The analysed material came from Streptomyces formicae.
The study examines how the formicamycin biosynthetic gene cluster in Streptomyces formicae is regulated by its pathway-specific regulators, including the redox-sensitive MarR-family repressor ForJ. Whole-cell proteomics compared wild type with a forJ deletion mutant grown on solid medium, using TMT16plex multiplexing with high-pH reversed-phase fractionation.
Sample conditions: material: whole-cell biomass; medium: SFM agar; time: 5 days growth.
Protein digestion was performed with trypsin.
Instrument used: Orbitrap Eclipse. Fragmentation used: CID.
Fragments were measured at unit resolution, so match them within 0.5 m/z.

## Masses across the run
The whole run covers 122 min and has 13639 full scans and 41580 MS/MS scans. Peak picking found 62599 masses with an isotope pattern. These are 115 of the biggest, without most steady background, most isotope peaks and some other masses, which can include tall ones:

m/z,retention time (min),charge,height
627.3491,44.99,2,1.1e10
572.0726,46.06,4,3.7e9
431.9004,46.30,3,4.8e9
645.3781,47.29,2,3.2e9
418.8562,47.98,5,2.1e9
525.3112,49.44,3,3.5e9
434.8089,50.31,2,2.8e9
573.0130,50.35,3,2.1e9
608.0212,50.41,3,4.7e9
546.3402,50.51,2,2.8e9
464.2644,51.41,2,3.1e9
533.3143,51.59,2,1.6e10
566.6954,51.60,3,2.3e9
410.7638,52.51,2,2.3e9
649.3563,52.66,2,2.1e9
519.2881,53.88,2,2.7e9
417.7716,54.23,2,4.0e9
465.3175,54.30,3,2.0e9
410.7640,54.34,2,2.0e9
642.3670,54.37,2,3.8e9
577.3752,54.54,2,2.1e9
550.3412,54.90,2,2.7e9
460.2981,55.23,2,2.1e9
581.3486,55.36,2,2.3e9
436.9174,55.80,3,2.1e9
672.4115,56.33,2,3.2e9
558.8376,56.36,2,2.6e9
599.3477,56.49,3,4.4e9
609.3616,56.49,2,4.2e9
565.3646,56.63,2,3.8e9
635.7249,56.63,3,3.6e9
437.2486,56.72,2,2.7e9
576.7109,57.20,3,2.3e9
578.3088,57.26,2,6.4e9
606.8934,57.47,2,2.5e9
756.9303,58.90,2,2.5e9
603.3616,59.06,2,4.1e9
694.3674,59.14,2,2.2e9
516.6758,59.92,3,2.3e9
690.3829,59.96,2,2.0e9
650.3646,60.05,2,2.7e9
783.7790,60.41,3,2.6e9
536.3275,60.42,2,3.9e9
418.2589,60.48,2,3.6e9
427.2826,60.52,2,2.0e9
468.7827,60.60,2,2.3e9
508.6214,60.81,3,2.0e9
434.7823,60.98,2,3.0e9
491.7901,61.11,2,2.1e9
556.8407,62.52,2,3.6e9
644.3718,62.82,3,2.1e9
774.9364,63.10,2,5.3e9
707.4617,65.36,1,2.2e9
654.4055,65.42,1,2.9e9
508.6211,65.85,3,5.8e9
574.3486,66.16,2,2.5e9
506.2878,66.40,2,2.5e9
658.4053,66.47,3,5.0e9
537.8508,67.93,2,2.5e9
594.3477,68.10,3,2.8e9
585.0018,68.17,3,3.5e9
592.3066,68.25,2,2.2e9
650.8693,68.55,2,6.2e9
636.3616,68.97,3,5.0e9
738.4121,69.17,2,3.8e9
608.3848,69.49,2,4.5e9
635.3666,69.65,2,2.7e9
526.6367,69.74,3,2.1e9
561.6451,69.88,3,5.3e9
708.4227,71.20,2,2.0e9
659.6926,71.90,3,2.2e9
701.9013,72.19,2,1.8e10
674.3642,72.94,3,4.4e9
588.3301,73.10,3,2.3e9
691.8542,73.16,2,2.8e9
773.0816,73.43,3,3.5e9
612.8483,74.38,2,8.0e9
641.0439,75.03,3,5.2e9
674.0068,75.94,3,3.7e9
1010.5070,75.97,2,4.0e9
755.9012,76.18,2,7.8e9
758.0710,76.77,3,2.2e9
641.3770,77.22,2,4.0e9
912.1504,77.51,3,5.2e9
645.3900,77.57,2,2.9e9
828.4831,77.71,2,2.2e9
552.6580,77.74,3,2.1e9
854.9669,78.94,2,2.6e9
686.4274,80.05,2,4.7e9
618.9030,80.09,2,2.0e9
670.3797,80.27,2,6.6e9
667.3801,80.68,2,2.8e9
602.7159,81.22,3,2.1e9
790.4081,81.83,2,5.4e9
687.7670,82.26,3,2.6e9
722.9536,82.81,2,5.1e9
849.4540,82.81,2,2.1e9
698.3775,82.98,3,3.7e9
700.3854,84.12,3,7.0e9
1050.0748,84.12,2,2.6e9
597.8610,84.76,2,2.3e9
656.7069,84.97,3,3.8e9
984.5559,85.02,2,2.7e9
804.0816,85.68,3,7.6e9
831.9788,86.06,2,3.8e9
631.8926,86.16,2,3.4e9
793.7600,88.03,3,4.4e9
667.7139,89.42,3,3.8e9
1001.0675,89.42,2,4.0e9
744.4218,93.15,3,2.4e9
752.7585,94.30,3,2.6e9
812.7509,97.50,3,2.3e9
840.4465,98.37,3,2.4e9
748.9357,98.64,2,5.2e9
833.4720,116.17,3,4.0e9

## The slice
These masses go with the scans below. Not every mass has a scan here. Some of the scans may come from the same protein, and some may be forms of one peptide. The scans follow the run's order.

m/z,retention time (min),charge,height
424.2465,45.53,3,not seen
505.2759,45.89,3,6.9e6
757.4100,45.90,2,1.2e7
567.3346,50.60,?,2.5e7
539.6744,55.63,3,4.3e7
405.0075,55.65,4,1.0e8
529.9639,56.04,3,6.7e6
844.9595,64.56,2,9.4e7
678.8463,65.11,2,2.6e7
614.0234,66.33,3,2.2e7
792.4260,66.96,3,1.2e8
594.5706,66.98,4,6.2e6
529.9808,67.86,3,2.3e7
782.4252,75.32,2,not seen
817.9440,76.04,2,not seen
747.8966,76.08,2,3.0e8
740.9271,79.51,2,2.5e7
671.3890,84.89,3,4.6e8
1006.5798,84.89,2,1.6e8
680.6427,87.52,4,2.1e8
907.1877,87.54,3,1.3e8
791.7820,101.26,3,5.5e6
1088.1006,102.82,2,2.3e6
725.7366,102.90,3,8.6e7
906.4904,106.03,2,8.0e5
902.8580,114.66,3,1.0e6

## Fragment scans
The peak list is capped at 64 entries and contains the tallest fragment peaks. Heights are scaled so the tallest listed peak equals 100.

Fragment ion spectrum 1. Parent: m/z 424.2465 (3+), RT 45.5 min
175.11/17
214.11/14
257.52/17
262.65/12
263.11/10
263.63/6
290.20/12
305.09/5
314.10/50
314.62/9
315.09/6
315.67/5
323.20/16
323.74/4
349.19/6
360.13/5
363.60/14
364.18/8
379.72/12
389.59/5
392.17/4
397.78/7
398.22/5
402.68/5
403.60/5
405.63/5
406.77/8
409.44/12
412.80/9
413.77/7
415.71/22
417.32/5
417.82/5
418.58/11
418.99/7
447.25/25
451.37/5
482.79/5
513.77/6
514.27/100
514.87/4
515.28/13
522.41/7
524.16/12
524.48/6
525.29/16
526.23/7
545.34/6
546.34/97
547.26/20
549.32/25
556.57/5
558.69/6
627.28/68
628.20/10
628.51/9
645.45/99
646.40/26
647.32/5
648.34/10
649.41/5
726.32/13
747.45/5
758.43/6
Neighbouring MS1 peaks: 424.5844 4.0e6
Peaks accounted for: 175.11 = y1; 290.20 = y2; 645.45 = y5; 323.20 = y5(2+); 758.43 = y6; 379.72 = y6(2+); 415.71 = y7(2+); 257.52 = b2(2+); 314.10 = b3(2+); 646.40 = y5 isotope
Leading candidate: [TMTpro]-HAIRAQDR
Est. probability: 25%

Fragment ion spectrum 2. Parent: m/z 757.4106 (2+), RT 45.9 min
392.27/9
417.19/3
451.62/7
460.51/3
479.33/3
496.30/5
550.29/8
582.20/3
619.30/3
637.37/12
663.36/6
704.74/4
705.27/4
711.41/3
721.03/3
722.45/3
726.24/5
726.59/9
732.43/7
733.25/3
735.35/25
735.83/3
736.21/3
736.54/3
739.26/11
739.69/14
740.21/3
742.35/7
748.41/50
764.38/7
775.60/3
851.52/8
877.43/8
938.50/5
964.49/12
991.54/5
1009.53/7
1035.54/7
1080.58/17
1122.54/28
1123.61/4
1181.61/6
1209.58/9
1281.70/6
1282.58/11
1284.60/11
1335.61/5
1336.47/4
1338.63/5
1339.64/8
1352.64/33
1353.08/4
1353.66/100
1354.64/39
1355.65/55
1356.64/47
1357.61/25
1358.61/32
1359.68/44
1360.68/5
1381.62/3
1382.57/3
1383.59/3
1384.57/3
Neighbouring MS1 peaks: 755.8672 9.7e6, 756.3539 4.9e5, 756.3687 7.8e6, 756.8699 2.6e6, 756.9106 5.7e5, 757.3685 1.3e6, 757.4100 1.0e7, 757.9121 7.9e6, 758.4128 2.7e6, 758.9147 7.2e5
Peaks accounted for: 663.36 = y7; 764.38 = y8; 877.43 = y9; 964.49 = y10; 1035.54 = y11; 1122.54 = y12; 392.27 = b1; 479.33 = b2; 550.29 = b3; 637.37 = b4; 851.52 = b6; 938.50 = b7; 1009.53 = b8; 1080.58 = b9; 1181.61 = b10; 1339.64 = b12; 417.19 = y4-17; 619.30 = b4-18; 732.43 = b5-18; 991.54 = b8-18; 722.45 = a5; 748.41 = precursor-18(2+); 733.25 = b5-18 isotope; 1123.61 = y12 isotope
Leading candidate: [TMTpro]-SSASLTSAATGTR
Est. probability: 99%

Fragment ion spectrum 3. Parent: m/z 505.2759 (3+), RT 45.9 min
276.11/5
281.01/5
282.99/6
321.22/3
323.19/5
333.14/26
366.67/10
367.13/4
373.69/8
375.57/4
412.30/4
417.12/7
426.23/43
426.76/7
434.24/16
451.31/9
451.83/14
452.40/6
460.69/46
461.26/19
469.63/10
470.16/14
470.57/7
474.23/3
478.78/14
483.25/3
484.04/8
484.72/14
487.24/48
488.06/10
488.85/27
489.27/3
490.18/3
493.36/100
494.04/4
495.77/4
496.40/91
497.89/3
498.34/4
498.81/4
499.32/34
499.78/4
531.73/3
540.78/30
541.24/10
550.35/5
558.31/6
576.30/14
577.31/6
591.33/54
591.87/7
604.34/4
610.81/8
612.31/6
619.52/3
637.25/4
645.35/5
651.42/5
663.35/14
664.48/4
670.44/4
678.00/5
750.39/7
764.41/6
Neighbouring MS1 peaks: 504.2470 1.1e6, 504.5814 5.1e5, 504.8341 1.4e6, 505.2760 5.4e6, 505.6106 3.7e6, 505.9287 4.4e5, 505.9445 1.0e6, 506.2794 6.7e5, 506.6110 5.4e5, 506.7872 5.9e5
Same neutral mass as scan 2, in a different charge state and at about the same time. The peaks in common include scan 2's b3, b4, y7 and y8.
Peaks accounted for: 276.11 = y2; 333.14 = y3; 434.24 = y4; 576.30 = y6; 663.35 = y7; 764.41 = y8; 550.35 = b3; 637.25 = b4; 750.39 = b5; 426.23 = b6(2+); 470.16 = b7(2+); 540.78 = b9(2+); 591.33 = b10(2+); 460.69 = b7-18(2+); 496.40 = b8-18(2+); 451.31 = a2; 499.32 = precursor-18(3+); 577.31 = y6 isotope; 664.48 = y7 isotope
Leading candidate: [TMTpro]-SSASLTSAATGTR
Est. probability: 99%

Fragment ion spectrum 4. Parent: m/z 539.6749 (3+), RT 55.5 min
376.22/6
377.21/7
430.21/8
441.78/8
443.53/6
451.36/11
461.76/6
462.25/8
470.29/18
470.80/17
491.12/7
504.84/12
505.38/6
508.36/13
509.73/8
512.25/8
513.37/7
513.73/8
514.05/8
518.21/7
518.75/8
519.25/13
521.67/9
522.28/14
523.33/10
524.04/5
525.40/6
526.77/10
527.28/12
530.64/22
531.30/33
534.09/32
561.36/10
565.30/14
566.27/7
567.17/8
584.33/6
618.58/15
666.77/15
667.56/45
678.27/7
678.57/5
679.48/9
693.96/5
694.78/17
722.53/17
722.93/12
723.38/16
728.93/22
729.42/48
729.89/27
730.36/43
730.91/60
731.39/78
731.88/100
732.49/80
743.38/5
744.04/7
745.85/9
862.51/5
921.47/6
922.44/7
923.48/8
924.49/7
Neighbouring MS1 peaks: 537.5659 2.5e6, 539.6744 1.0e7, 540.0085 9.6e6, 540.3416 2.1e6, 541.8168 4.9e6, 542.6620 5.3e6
Peaks accounted for: 451.36 = y1; 508.36 = y2; 565.30 = y3; 678.57 = y4; 470.29 = b5(2+); 527.28 = b6(2+); 679.48 = b3-18; 534.09 = precursor-18(3+); 566.27 = y3 isotope
Leading candidate: [TMTpro]-RVHLELGGK[TMTpro]
Est. probability: 90%

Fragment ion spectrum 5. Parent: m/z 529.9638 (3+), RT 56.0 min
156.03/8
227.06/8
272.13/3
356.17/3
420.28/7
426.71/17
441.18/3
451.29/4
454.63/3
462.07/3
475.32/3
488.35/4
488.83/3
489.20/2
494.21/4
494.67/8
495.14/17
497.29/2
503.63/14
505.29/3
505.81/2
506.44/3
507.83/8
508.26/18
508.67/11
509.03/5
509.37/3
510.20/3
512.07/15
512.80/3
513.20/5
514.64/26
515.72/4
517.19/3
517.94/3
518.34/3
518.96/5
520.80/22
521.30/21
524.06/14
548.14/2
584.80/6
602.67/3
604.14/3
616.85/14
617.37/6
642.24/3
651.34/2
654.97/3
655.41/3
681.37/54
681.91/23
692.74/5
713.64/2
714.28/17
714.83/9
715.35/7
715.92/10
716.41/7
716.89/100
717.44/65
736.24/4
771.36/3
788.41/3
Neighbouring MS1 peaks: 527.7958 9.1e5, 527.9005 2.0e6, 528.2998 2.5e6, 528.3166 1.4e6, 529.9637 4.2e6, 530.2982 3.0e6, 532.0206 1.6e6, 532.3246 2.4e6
Peaks accounted for: 156.03 = y1; 227.06 = y2; 356.17 = y3; 736.24 = y6; 584.80 = y7(2+); 420.28 = b1; 426.71 = b2(2+); 616.85 = b5(2+); 681.37 = b6(2+); 716.89 = b7(2+)
Leading candidate: [TMTpro]-DK[TMTpro]PPWEAH
Est. probability: 99%

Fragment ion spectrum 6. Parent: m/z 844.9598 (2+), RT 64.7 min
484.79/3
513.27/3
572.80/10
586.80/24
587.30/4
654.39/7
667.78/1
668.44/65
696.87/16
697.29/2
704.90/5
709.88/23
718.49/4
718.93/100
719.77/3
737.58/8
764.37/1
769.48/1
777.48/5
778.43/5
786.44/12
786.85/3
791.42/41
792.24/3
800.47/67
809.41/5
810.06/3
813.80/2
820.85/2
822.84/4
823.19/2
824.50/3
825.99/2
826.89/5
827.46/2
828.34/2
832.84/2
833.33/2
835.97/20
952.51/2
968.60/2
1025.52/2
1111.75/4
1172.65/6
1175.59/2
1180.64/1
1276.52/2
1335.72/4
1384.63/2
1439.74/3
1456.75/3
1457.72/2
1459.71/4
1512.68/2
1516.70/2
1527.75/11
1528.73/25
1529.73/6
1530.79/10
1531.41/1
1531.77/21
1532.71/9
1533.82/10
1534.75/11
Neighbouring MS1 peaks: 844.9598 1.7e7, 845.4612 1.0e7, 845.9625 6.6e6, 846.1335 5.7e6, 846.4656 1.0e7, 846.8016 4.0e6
Peaks accounted for: 952.51 = y9; 737.58 = b1; 824.50 = b2; 968.60 = b4; 1025.52 = b5; 1172.65 = b6; 586.80 = b6(2+); 1335.72 = b7; 668.44 = b7(2+); 718.93 = b8(2+); 800.47 = b9(2+); 835.97 = precursor-18(2+)
Leading candidate: [TMTpro]-K[TMTpro]SGSGFYTYA
Est. probability: 99%

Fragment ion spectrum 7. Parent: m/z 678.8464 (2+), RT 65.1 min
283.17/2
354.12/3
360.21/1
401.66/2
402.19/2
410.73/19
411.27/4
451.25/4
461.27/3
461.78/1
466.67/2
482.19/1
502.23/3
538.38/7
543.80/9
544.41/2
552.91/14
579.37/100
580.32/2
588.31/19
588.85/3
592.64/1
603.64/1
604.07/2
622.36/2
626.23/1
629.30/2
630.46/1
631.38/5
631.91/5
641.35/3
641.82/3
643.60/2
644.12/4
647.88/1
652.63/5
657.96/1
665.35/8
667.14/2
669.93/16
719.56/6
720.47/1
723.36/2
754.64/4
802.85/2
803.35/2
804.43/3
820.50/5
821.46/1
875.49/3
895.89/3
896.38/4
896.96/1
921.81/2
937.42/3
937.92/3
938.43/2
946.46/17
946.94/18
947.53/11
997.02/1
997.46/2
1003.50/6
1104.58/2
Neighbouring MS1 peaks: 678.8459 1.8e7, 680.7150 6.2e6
Peaks accounted for: 354.12 = y3; 804.43 = b5; 875.49 = b6; 1003.50 = b8; 1104.58 = b9; 669.93 = precursor-18(2+)
Leading candidate: [TMTpro]-AQGGWAGATAY
Est. probability: 60%

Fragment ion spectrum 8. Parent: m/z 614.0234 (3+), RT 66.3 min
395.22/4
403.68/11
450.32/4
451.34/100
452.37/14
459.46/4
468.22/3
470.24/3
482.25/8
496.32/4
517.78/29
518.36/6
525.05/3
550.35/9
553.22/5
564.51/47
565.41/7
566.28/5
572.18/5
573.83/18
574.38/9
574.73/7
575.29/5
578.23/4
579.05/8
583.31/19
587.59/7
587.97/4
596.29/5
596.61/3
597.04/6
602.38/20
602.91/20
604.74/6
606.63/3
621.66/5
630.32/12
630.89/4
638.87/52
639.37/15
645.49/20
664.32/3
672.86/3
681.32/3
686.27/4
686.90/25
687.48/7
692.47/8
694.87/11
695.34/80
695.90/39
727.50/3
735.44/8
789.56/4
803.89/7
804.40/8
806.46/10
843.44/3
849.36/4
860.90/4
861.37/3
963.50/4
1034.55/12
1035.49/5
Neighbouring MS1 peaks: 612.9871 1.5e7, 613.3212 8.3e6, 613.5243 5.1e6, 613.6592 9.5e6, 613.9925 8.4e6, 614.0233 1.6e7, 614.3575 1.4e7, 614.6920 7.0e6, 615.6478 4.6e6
Peaks accounted for: 451.34 = y1; 564.51 = y2; 692.47 = y3; 806.46 = y4; 403.68 = y4(2+); 496.32 = y6(2+); 468.22 = b1; 735.44 = b4; 963.50 = b6; 482.25 = b6(2+); 1034.55 = b7; 517.78 = b7(2+); 638.87 = b9(2+); 695.34 = b10(2+); 630.32 = b9-18(2+) or b9-17(2+); 452.37 = y1 isotope; 565.41 = y2 isotope; 1035.49 = b7 isotope
Leading candidate: [TMTpro]-YGPLNNANQLK[TMTpro]
Est. probability: 99%

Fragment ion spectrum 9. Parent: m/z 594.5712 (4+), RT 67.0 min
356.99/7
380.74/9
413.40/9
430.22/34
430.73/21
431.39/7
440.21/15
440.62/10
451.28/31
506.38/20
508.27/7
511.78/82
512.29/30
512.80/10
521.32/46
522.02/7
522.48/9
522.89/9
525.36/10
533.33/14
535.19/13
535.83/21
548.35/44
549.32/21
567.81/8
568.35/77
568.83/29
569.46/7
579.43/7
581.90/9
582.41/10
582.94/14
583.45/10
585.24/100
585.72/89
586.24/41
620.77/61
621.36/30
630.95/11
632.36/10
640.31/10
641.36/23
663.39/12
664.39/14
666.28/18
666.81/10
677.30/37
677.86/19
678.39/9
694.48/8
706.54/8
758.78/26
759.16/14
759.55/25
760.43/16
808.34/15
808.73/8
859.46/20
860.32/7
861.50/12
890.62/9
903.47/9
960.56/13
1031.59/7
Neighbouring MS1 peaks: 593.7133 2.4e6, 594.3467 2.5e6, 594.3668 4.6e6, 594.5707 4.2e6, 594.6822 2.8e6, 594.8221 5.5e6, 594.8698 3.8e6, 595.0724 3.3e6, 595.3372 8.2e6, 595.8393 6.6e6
Peaks accounted for: 585.24 = y11(2+); 620.77 = y12(2+); 677.30 = y13(2+); 758.78 = y14(2+); 808.34 = y15(2+); 533.33 = b2; 632.36 = b3; 859.46 = b5; 640.31 = y6-17; 582.41 = y5-18 or y16(3+); 860.32 = b5 isotope
Leading candidate: [TMTpro]-EVVQVYLAPADNDGTRPAR
Est. probability: 90%

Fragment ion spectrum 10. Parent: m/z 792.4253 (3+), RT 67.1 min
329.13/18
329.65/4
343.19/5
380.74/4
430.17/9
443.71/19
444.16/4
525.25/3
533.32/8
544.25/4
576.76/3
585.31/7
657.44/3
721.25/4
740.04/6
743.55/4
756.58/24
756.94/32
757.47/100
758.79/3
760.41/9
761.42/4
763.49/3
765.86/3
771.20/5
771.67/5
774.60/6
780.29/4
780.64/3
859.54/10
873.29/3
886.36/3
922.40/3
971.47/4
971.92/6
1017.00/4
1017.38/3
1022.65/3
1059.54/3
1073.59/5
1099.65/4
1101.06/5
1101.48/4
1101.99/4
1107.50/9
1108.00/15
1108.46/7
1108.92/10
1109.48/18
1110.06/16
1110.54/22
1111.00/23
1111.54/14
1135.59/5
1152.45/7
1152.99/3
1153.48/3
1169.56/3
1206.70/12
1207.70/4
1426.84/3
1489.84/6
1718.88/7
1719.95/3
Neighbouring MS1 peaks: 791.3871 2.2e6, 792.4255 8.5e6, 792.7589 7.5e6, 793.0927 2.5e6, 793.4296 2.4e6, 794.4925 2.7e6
Same neutral mass as scan 9, in a different charge state and at about the same time. Recurring here: that scan's b2, b5, y11(2+) and y14(2+).
Peaks accounted for: 343.19 = y3; 657.44 = y6; 886.36 = y8; 443.71 = y8(2+); 1169.56 = y11; 585.31 = y11(2+); 758.79 = y14(2+); 971.47 = y18(2+); 533.32 = b2; 760.41 = b4; 859.54 = b5; 430.17 = b5(2+); 1022.65 = b6; 1135.59 = b7; 1206.70 = b8; 1489.84 = b11; 1718.88 = b13; 1017.00 = b16(2+); 1101.06 = b18(2+); 329.13 = y6(2+) or y9-17(3+); 761.42 = b4 isotope; 1207.70 = b8 isotope; 1719.95 = b13 isotope
Leading candidate: [TMTpro]-EVVQVYLAPADNDGTRPAR
Est. probability: 99%

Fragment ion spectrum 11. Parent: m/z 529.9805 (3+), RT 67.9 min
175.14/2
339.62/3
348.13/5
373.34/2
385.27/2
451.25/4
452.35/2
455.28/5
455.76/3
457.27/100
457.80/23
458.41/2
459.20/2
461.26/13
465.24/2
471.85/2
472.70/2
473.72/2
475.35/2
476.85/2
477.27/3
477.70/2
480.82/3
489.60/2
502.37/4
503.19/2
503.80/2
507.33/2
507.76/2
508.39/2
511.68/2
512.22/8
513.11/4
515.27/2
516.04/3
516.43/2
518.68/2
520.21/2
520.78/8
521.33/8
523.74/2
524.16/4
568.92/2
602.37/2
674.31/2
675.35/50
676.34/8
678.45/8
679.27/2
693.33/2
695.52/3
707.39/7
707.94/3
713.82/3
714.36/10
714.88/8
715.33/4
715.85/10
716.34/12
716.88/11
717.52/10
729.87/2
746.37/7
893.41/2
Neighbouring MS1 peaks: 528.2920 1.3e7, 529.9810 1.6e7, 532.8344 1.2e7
Peaks accounted for: 175.14 = y1; 695.52 = y6; 457.27 = y8(2+); 675.35 = b4; 746.37 = b5; 893.41 = b6; 602.37 = b9(2+); 707.39 = b11(2+); 678.45 = y6-17; 461.26 = a2; 676.34 = b4 isotope; 679.27 = y6-17 isotope
Leading candidate: [TMTpro]-ALADAFPGRPLR
Est. probability: 99%

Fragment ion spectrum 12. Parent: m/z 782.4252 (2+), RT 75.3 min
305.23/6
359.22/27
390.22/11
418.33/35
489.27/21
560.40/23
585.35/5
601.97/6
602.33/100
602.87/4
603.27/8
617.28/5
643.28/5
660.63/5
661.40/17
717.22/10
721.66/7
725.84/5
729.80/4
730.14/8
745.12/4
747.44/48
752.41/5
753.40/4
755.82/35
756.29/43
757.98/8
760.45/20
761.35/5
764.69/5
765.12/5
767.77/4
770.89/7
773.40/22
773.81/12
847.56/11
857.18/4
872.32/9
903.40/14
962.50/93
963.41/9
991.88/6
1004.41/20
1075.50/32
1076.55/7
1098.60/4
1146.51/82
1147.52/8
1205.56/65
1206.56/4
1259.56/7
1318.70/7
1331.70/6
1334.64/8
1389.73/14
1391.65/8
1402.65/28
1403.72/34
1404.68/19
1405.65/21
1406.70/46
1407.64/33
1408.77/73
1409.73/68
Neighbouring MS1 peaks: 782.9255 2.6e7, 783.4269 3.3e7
Peaks accounted for: 359.22 = y3; 602.33 = y5; 717.22 = y6; 903.40 = y7; 1004.41 = y8; 1075.50 = y9; 1146.51 = y10; 418.33 = b1; 489.27 = b2; 560.40 = b3; 661.40 = b4; 847.56 = b5; 962.50 = b6; 1205.56 = b8; 1318.70 = b9; 1389.73 = b10; 585.35 = y5-17; 643.28 = b4-18; 390.22 = a1; 773.40 = precursor-18(2+); 963.41 = b6 isotope; 1076.55 = y9 isotope; 1147.52 = y10 isotope; 1206.56 = b8 isotope
Leading candidate: [TMTpro]-LAATWDQDLAR
Est. probability: 99%

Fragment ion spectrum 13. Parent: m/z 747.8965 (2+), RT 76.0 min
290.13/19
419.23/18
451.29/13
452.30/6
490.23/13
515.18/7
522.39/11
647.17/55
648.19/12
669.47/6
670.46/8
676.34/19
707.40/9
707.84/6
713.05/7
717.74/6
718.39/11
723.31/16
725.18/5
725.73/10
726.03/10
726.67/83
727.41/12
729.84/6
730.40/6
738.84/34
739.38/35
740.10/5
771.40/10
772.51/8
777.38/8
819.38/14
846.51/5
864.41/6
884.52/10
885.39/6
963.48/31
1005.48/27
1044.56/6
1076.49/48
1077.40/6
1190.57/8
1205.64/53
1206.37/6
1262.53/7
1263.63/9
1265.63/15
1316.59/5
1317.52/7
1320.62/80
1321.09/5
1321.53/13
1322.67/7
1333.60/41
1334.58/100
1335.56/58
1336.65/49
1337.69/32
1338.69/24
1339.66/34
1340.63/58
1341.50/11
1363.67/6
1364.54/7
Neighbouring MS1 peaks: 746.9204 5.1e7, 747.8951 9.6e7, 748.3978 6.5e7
Peaks accounted for: 290.13 = y2; 718.39 = y6; 819.38 = y7; 1005.48 = y8; 1076.49 = y9; 490.23 = b2; 676.34 = b3; 777.38 = b4; 864.41 = b5; 963.48 = b6; 1205.64 = b8; 1320.62 = b9; 515.18 = y4-17; 846.51 = b5-18; 419.23 = b1 or y3; 738.84 = precursor-18(2+); 1077.40 = y9 isotope
Leading candidate: [TMTpro]-NAWTSVLEDR
Est. probability: 99%

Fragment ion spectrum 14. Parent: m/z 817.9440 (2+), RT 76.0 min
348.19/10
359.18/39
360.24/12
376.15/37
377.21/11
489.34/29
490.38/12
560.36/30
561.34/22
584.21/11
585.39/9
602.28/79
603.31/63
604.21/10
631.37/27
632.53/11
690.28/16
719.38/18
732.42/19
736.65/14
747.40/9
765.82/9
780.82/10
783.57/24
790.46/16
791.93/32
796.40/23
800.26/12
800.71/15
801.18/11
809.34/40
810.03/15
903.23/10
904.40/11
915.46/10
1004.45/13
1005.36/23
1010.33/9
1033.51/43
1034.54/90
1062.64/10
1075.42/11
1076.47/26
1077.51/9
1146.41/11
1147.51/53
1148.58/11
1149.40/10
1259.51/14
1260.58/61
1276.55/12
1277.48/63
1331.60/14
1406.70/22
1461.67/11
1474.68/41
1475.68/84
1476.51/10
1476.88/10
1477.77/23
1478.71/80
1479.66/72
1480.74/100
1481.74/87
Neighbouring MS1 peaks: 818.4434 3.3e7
Relative to scan 12, the neutral mass is about 71.04 Da heavier. The peaks in common include scan 12's y3, y5, y8, y9 and y10. Moved by the same mass: scan 12's b1 to 489.34 (b2 here), b2 to 560.36 (b3 here), b3 to 631.37 (b4 here), b4 to 732.42 (b5 here), b6 to 1033.51 (b7 here).
Peaks accounted for: 359.18 = y3; 602.28 = y5; 1004.45 = y8; 1075.42 = y9; 1146.41 = y10; 1259.51 = y11; 376.15 = b1; 489.34 = b2; 560.36 = b3; 631.37 = b4; 732.42 = b5; 1033.51 = b7; 1276.55 = b9; 348.19 = a1; 809.34 = precursor-18(2+); 360.24 = y3 isotope; 377.21 = b1 isotope; 490.38 = b2 isotope; 632.53 = b4 isotope
Leading candidate: [TMTpro]-ALAATWDQDLAR
Est. probability: 99%

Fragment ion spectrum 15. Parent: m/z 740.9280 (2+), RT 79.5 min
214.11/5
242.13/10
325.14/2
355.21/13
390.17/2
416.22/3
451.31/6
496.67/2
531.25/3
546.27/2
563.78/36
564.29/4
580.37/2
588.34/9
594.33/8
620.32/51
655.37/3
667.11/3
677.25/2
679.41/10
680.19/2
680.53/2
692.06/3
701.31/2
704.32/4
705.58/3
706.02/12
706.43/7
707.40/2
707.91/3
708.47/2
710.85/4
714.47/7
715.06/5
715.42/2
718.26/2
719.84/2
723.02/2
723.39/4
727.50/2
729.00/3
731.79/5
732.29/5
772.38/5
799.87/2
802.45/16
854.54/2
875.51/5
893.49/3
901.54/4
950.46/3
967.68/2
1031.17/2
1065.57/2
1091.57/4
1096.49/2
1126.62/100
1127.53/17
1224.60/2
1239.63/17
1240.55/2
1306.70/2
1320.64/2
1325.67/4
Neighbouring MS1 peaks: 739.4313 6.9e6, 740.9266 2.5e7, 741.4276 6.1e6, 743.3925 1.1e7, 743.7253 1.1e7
Peaks accounted for: none made
Leading candidate: unassigned

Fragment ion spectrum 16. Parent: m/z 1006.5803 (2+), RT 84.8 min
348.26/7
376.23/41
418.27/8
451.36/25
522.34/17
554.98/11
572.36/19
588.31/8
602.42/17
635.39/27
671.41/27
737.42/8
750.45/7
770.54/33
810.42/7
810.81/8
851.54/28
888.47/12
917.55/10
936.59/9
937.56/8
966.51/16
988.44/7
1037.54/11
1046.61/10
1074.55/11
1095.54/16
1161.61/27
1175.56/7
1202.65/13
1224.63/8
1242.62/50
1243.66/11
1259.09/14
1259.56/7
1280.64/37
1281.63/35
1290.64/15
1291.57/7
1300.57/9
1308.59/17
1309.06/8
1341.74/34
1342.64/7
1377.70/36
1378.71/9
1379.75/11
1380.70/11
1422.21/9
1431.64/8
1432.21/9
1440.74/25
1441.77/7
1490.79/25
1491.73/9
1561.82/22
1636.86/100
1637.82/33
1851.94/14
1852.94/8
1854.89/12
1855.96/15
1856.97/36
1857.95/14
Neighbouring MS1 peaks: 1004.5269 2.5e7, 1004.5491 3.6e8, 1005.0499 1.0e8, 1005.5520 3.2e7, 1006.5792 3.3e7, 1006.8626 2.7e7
Peaks accounted for: 451.36 = y1; 522.34 = y2; 635.39 = y3; 750.45 = y4; 851.54 = y5; 966.51 = y6; 1095.54 = y7; 1242.62 = y8; 1341.74 = y9; 1440.74 = y10; 1636.86 = y12; 376.23 = b1; 572.36 = b3; 671.41 = b4; 917.55 = b6; 1046.61 = b7; 1161.61 = b8; 1377.70 = b10; 1490.79 = b11; 1561.82 = b12; 1224.63 = y8-18; 348.26 = a1; 770.54 = b5 or y11(2+); 1243.66 = y8 isotope; 1342.64 = y9 isotope; 1378.71 = b10 isotope; 1441.77 = y10 isotope; 1491.73 = b11 isotope; 1637.82 = y12 isotope
Leading candidate: [TMTpro]-APVVVFEDTDIAK[TMTpro]
Est. probability: 99%

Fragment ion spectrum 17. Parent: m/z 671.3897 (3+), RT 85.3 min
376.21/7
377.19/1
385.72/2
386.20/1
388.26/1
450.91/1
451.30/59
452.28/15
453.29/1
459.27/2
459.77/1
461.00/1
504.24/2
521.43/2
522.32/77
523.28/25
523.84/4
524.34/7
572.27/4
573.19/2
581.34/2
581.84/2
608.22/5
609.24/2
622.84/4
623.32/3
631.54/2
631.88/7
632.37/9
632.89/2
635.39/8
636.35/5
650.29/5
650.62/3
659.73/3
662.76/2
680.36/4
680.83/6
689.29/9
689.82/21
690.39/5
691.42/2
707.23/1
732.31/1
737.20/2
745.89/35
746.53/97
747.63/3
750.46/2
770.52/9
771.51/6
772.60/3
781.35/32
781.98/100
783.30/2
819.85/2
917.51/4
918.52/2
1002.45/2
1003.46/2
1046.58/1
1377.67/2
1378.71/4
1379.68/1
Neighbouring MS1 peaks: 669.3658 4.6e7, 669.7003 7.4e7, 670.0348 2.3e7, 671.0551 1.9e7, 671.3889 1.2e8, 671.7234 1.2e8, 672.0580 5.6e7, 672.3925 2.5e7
Same neutral mass as scan 16, at another charge. Recurring here: that scan's b1, b6, b7, b10, y1, y2, y3 and y4.
Peaks accounted for: 451.30 = y1; 522.32 = y2; 635.39 = y3; 750.46 = y4; 376.21 = b1; 917.51 = b6; 1046.58 = b7; 523.84 = b7(2+); 581.34 = b8(2+); 631.88 = b9(2+); 1377.67 = b10; 689.82 = b10(2+); 745.89 = b11(2+); 781.35 = b12(2+); 622.84 = b9-18(2+); 680.36 = b10-18(2+); 770.52 = b5 or y11(2+); 377.19 = b1 isotope; 452.28 = y1 isotope; 523.28 = y2 isotope; 918.52 = b6 isotope
Leading candidate: [TMTpro]-APVVVFEDTDIAK[TMTpro]
Est. probability: 99%

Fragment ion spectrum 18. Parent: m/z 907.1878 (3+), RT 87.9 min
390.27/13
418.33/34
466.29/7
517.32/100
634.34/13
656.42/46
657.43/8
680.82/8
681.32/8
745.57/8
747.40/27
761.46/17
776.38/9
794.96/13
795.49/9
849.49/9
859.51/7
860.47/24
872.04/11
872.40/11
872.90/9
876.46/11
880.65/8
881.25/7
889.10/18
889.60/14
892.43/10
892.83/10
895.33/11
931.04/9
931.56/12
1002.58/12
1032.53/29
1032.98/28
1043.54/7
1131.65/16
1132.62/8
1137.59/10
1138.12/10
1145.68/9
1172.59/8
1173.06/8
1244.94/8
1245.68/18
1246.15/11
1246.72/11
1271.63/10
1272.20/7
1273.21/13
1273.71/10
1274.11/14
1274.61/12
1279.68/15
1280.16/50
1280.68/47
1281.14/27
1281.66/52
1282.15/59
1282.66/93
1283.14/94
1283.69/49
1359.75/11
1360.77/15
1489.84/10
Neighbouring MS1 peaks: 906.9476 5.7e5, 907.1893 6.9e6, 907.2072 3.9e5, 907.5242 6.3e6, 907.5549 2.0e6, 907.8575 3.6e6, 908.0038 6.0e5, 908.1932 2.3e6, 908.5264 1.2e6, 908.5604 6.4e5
Peaks accounted for: 656.42 = y6; 1145.68 = y8; 1360.77 = y10; 681.32 = y10(2+); 1489.84 = y11; 745.57 = y11(2+); 794.96 = y12(2+); 859.51 = y13(2+); 895.33 = y14(2+); 1043.54 = y17(2+); 1172.59 = y19(2+); 634.34 = b3; 747.40 = b4; 860.47 = b5; 931.56 = b6; 466.29 = b6(2+); 1002.58 = b7; 1131.65 = b8; 1359.75 = b10; 1032.53 = b14(2+); 1138.12 = b16(2+); 1273.21 = b19(2+); 657.43 = y6 isotope; 1132.62 = b8 isotope
Leading candidate: [TMTpro]-AEELIAAEVENTGK[TMTpro]PIGLTR
Est. probability: 99%

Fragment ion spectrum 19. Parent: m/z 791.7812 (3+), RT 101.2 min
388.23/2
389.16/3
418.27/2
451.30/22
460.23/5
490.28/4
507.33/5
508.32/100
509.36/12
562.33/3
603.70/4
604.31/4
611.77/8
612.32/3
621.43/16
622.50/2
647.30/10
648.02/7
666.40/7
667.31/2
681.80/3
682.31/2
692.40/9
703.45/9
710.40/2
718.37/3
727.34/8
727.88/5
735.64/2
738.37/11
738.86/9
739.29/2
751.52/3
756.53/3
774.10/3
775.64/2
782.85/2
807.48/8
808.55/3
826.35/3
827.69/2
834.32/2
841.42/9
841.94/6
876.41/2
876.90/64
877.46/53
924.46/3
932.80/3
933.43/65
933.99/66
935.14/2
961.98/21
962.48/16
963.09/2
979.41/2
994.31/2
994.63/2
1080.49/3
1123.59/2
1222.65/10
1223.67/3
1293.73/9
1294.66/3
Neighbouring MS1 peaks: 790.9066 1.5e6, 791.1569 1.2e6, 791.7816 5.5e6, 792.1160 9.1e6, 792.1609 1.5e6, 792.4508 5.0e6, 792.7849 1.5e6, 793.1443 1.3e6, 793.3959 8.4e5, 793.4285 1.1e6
Peaks accounted for: 451.30 = y1; 508.32 = y2; 621.43 = y3; 692.40 = y4; 807.48 = y5; 1080.49 = y7; 418.27 = b1; 703.45 = b4; 994.63 = b7; 1123.59 = b8; 562.33 = b8(2+); 1222.65 = b9; 611.77 = b9(2+); 1293.73 = b10; 647.30 = b10(2+); 727.34 = b11(2+); 841.42 = b13(2+); 876.90 = b14(2+); 933.99 = b15(2+); 961.98 = b16(2+); 490.28 = y2-18; 718.37 = b11-18(2+); 924.46 = b15-18(2+); 509.36 = y2 isotope; 622.50 = y3 isotope; 808.55 = y5 isotope; 1223.67 = b9 isotope; 1294.66 = b10 isotope
Leading candidate: [TMTpro]-LSVVSGFEVAC[Carbamidomethyl]LDALGK[TMTpro]
Est. probability: 99%

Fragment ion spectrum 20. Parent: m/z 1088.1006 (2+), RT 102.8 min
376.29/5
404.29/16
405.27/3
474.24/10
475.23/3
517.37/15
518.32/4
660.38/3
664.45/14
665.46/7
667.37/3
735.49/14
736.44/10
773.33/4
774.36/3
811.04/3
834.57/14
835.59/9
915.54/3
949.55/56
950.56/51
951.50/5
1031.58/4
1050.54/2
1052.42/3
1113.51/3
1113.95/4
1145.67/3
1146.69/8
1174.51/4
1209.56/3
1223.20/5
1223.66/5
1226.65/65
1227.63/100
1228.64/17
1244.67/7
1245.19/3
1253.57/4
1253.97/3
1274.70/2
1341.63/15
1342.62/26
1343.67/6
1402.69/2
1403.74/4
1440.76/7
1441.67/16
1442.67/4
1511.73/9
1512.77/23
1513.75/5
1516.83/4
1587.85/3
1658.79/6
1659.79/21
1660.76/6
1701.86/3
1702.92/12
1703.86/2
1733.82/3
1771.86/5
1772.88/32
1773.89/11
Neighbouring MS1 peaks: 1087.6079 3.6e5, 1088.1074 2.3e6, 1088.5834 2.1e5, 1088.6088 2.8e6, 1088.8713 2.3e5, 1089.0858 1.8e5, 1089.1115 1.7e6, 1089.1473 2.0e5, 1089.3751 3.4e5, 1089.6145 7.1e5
Peaks accounted for: 474.24 = y4; 660.38 = y6; 773.33 = y7; 1226.65 = y11; 1341.63 = y12; 1440.76 = y13; 1511.73 = y14; 1658.79 = y15; 1771.86 = y16; 404.29 = b1; 517.37 = b2; 664.45 = b3; 735.49 = b4; 834.57 = b5; 949.55 = b6; 1145.67 = b8; 1402.69 = b10; 1701.86 = b13; 1209.56 = y11-17; 376.29 = a1; 405.27 = b1 isotope; 475.23 = y4 isotope; 518.32 = b2 isotope; 665.46 = b3 isotope; 835.59 = b5 isotope
Leading candidate: [TMTpro]-VLFAVDPVQEIADEAVR
Est. probability: 99%

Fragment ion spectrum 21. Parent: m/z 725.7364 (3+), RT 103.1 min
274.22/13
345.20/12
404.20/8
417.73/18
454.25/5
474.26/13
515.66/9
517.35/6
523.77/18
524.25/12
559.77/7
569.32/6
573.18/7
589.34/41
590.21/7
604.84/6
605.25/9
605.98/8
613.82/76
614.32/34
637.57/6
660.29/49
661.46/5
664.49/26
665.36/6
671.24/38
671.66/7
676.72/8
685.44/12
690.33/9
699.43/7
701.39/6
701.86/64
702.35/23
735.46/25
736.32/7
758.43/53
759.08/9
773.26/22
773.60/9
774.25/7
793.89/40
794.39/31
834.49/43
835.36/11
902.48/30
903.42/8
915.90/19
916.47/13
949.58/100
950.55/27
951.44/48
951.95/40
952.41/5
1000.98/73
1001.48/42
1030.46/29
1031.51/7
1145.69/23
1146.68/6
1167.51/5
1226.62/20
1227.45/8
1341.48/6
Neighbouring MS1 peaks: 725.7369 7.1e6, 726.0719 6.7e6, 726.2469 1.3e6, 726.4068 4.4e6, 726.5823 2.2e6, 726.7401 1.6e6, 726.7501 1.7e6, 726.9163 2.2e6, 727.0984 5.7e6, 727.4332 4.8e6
The same neutral mass as scan 20, in a different charge state and at about the same time. Recurring here: that scan's b4, b5, b6, b8, y4, y6, y7 and y11.
Peaks accounted for: 274.22 = y2; 345.20 = y3; 474.26 = y4; 589.34 = y5; 660.29 = y6; 773.26 = y7; 902.48 = y8; 1030.46 = y9; 515.66 = y9(2+); 1226.62 = y11; 613.82 = y11(2+); 671.24 = y12(2+); 404.20 = b1; 517.35 = b2; 664.49 = b3; 735.46 = b4; 834.49 = b5; 417.73 = b5(2+); 949.58 = b6; 523.77 = b7(2+); 1145.69 = b8; 637.57 = b9(2+); 701.86 = b10(2+); 758.43 = b11(2+); 793.89 = b12(2+); 915.90 = b14(2+); 951.44 = b15(2+); 1000.98 = b16(2+); 604.84 = y11-18(2+); 590.21 = y5 isotope; 661.46 = y6 isotope; 665.36 = b3 isotope; 736.32 = b4 isotope; 835.36 = b5 isotope; 903.42 = y8 isotope; 950.55 = b6 isotope; 1031.51 = y9 isotope; 1146.68 = b8 isotope; 1227.45 = y11 isotope
Leading candidate: [TMTpro]-VLFAVDPVQEIADEAVR
Est. probability: 99%

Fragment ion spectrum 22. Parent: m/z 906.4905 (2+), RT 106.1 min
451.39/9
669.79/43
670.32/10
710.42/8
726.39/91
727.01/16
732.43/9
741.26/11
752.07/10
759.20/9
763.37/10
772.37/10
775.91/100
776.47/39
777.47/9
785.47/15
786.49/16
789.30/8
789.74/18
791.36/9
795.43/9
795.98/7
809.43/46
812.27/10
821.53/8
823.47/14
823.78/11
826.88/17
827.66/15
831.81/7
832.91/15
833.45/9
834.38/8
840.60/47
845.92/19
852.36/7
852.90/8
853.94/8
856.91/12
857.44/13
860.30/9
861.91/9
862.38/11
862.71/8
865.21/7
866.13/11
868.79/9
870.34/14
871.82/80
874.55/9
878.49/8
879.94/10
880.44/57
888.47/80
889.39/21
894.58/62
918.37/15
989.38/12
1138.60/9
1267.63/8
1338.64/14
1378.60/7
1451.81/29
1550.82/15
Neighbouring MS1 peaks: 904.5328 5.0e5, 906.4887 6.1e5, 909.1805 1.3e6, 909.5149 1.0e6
Peaks accounted for: 918.37 = y8; 989.38 = y9; 1378.60 = y12; 710.42 = b3; 823.47 = b4; 894.58 = b5; 1138.60 = b7; 1267.63 = b8; 1338.64 = b9; 1451.81 = b10; 1550.82 = b11; 795.43 = a4
Leading candidate: [TMTpro]-ELYLAPFEAIVEN
Est. probability: 90%

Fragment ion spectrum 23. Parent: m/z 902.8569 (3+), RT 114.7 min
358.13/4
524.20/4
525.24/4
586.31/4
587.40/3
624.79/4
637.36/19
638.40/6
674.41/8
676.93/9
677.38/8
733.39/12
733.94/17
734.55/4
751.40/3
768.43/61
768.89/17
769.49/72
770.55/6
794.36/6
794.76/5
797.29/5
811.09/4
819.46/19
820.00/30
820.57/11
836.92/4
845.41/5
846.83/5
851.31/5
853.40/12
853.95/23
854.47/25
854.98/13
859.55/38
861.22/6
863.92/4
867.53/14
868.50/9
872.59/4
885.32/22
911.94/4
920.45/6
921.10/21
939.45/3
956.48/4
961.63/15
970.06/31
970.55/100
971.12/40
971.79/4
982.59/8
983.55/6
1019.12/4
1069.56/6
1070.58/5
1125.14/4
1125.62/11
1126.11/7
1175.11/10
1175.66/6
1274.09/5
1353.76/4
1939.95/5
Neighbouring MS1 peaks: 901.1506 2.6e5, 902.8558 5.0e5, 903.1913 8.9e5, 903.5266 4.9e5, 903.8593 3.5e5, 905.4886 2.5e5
Peaks accounted for: 768.43 = y8; 982.59 = y10; 1069.56 = y11; 586.31 = b3; 676.93 = b11(2+); 733.94 = b12(2+); 768.89 = b13(2+); 819.46 = b14(2+); 970.55 = b17(2+); 1125.62 = b21(2+); 1175.11 = b22(2+); 751.40 = y8-17; 853.95 = b15-18(2+); 867.53 = y9 or b6; 983.55 = y10 isotope
Leading candidate: [TMTpro]-APLPALSLGEVLATSDVPGGVVNIL
Est. probability: 90%

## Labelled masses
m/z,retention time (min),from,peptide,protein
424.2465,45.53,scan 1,[TMTpro]-HAIRAQDR (only a guess),"3-hydroxybutyryl-CoA dehydrogenase, 3-hydroxyacyl-CoA dehydrogenase (A0A291Q4K8), if the peptide is right"
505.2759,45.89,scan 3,[TMTpro]-SSASLTSAATGTR,Diacylglycerol O-acyltransferase (A0A291QLP0)
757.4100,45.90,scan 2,[TMTpro]-SSASLTSAATGTR,Diacylglycerol O-acyltransferase (A0A291QLP0)
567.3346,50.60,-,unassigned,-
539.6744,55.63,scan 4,[TMTpro]-RVHLELGGK[TMTpro],4-aminobutyraldehyde dehydrogenase (A0A291QGJ3)
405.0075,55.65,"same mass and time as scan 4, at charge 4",[TMTpro]-RVHLELGGK[TMTpro],4-aminobutyraldehyde dehydrogenase (A0A291QGJ3)
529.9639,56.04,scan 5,[TMTpro]-DK[TMTpro]PPWEAH,Diacylglycerol O-acyltransferase (A0A291QLP0)
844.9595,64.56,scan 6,[TMTpro]-K[TMTpro]SGSGFYTYA,"3-hydroxybutyryl-CoA dehydrogenase, 3-hydroxyacyl-CoA dehydrogenase (A0A291Q4K8)"
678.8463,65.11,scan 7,[TMTpro]-AQGGWAGATAY (uncertain),"Aldehyde dehydrogenase (A0A291QEM8), if the peptide is right"
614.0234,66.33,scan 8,[TMTpro]-YGPLNNANQLK[TMTpro],4-aminobutyraldehyde dehydrogenase (A0A291QGJ3)
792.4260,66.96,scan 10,[TMTpro]-EVVQVYLAPADNDGTRPAR,Beta-glucosidase (A0A291Q6S7)
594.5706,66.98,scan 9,[TMTpro]-EVVQVYLAPADNDGTRPAR,Beta-glucosidase (A0A291Q6S7)
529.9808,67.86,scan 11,[TMTpro]-ALADAFPGRPLR,glucarate dehydratase (A0A291Q806)
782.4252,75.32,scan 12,[TMTpro]-LAATWDQDLAR,Beta-glucosidase (A0A291Q6S7)
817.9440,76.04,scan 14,[TMTpro]-ALAATWDQDLAR,Beta-glucosidase (A0A291Q6S7)
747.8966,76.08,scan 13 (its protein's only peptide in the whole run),[TMTpro]-NAWTSVLEDR,Uncharacterized protein (A0A291Q5X8) (rests on one peptide)
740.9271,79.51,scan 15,unassigned,-
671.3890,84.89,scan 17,[TMTpro]-APVVVFEDTDIAK[TMTpro],4-aminobutyraldehyde dehydrogenase (A0A291QGJ3)
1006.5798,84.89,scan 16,[TMTpro]-APVVVFEDTDIAK[TMTpro],4-aminobutyraldehyde dehydrogenase (A0A291QGJ3)
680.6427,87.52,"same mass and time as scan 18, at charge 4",[TMTpro]-AEELIAAEVENTGK[TMTpro]PIGLTR,4-aminobutyraldehyde dehydrogenase (A0A291QGJ3)
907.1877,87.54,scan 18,[TMTpro]-AEELIAAEVENTGK[TMTpro]PIGLTR,4-aminobutyraldehyde dehydrogenase (A0A291QGJ3)
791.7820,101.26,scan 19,[TMTpro]-LSVVSGFEVAC[Carbamidomethyl]LDALGK[TMTpro],glucarate dehydratase (A0A291Q806)
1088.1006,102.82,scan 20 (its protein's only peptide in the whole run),[TMTpro]-VLFAVDPVQEIADEAVR,GTP cyclohydrolase 1 type 2 homolog (A0A291Q753) (rests on one peptide)
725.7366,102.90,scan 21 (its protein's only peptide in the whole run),[TMTpro]-VLFAVDPVQEIADEAVR,GTP cyclohydrolase 1 type 2 homolog (A0A291Q753) (rests on one peptide)
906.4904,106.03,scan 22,[TMTpro]-ELYLAPFEAIVEN,Beta-glucosidase (A0A291Q6S7)
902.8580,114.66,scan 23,[TMTpro]-APLPALSLGEVLATSDVPGGVVNIL,Aldehyde dehydrogenase (A0A291QEM8)

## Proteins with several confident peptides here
- Scans 2, 3 and 5: 2 peptides of Diacylglycerol O-acyltransferase (KY5_7376, A0A291QLP0). These scans cover residues 86-93 and 185-197 of its 428 residues.
- Scans 4, 8, 16, 17 and 18: 4 peptides of 4-aminobutyraldehyde dehydrogenase (KY5_5811, A0A291QGJ3). These scans cover residues 84-103, 247-268 and 324-334 of its 479 residues.
- Scans 9, 10, 12, 14 and 22: 4 peptides of Beta-glucosidase (KY5_2472c, A0A291Q6S7). These scans cover residues 83-94, 185-197 and 736-754 of its 817 residues.
- Scans 11 and 19: 2 peptides of glucarate dehydratase (KY5_2660c, A0A291Q806). These scans cover residues 115-131 and 214-225 of its 431 residues.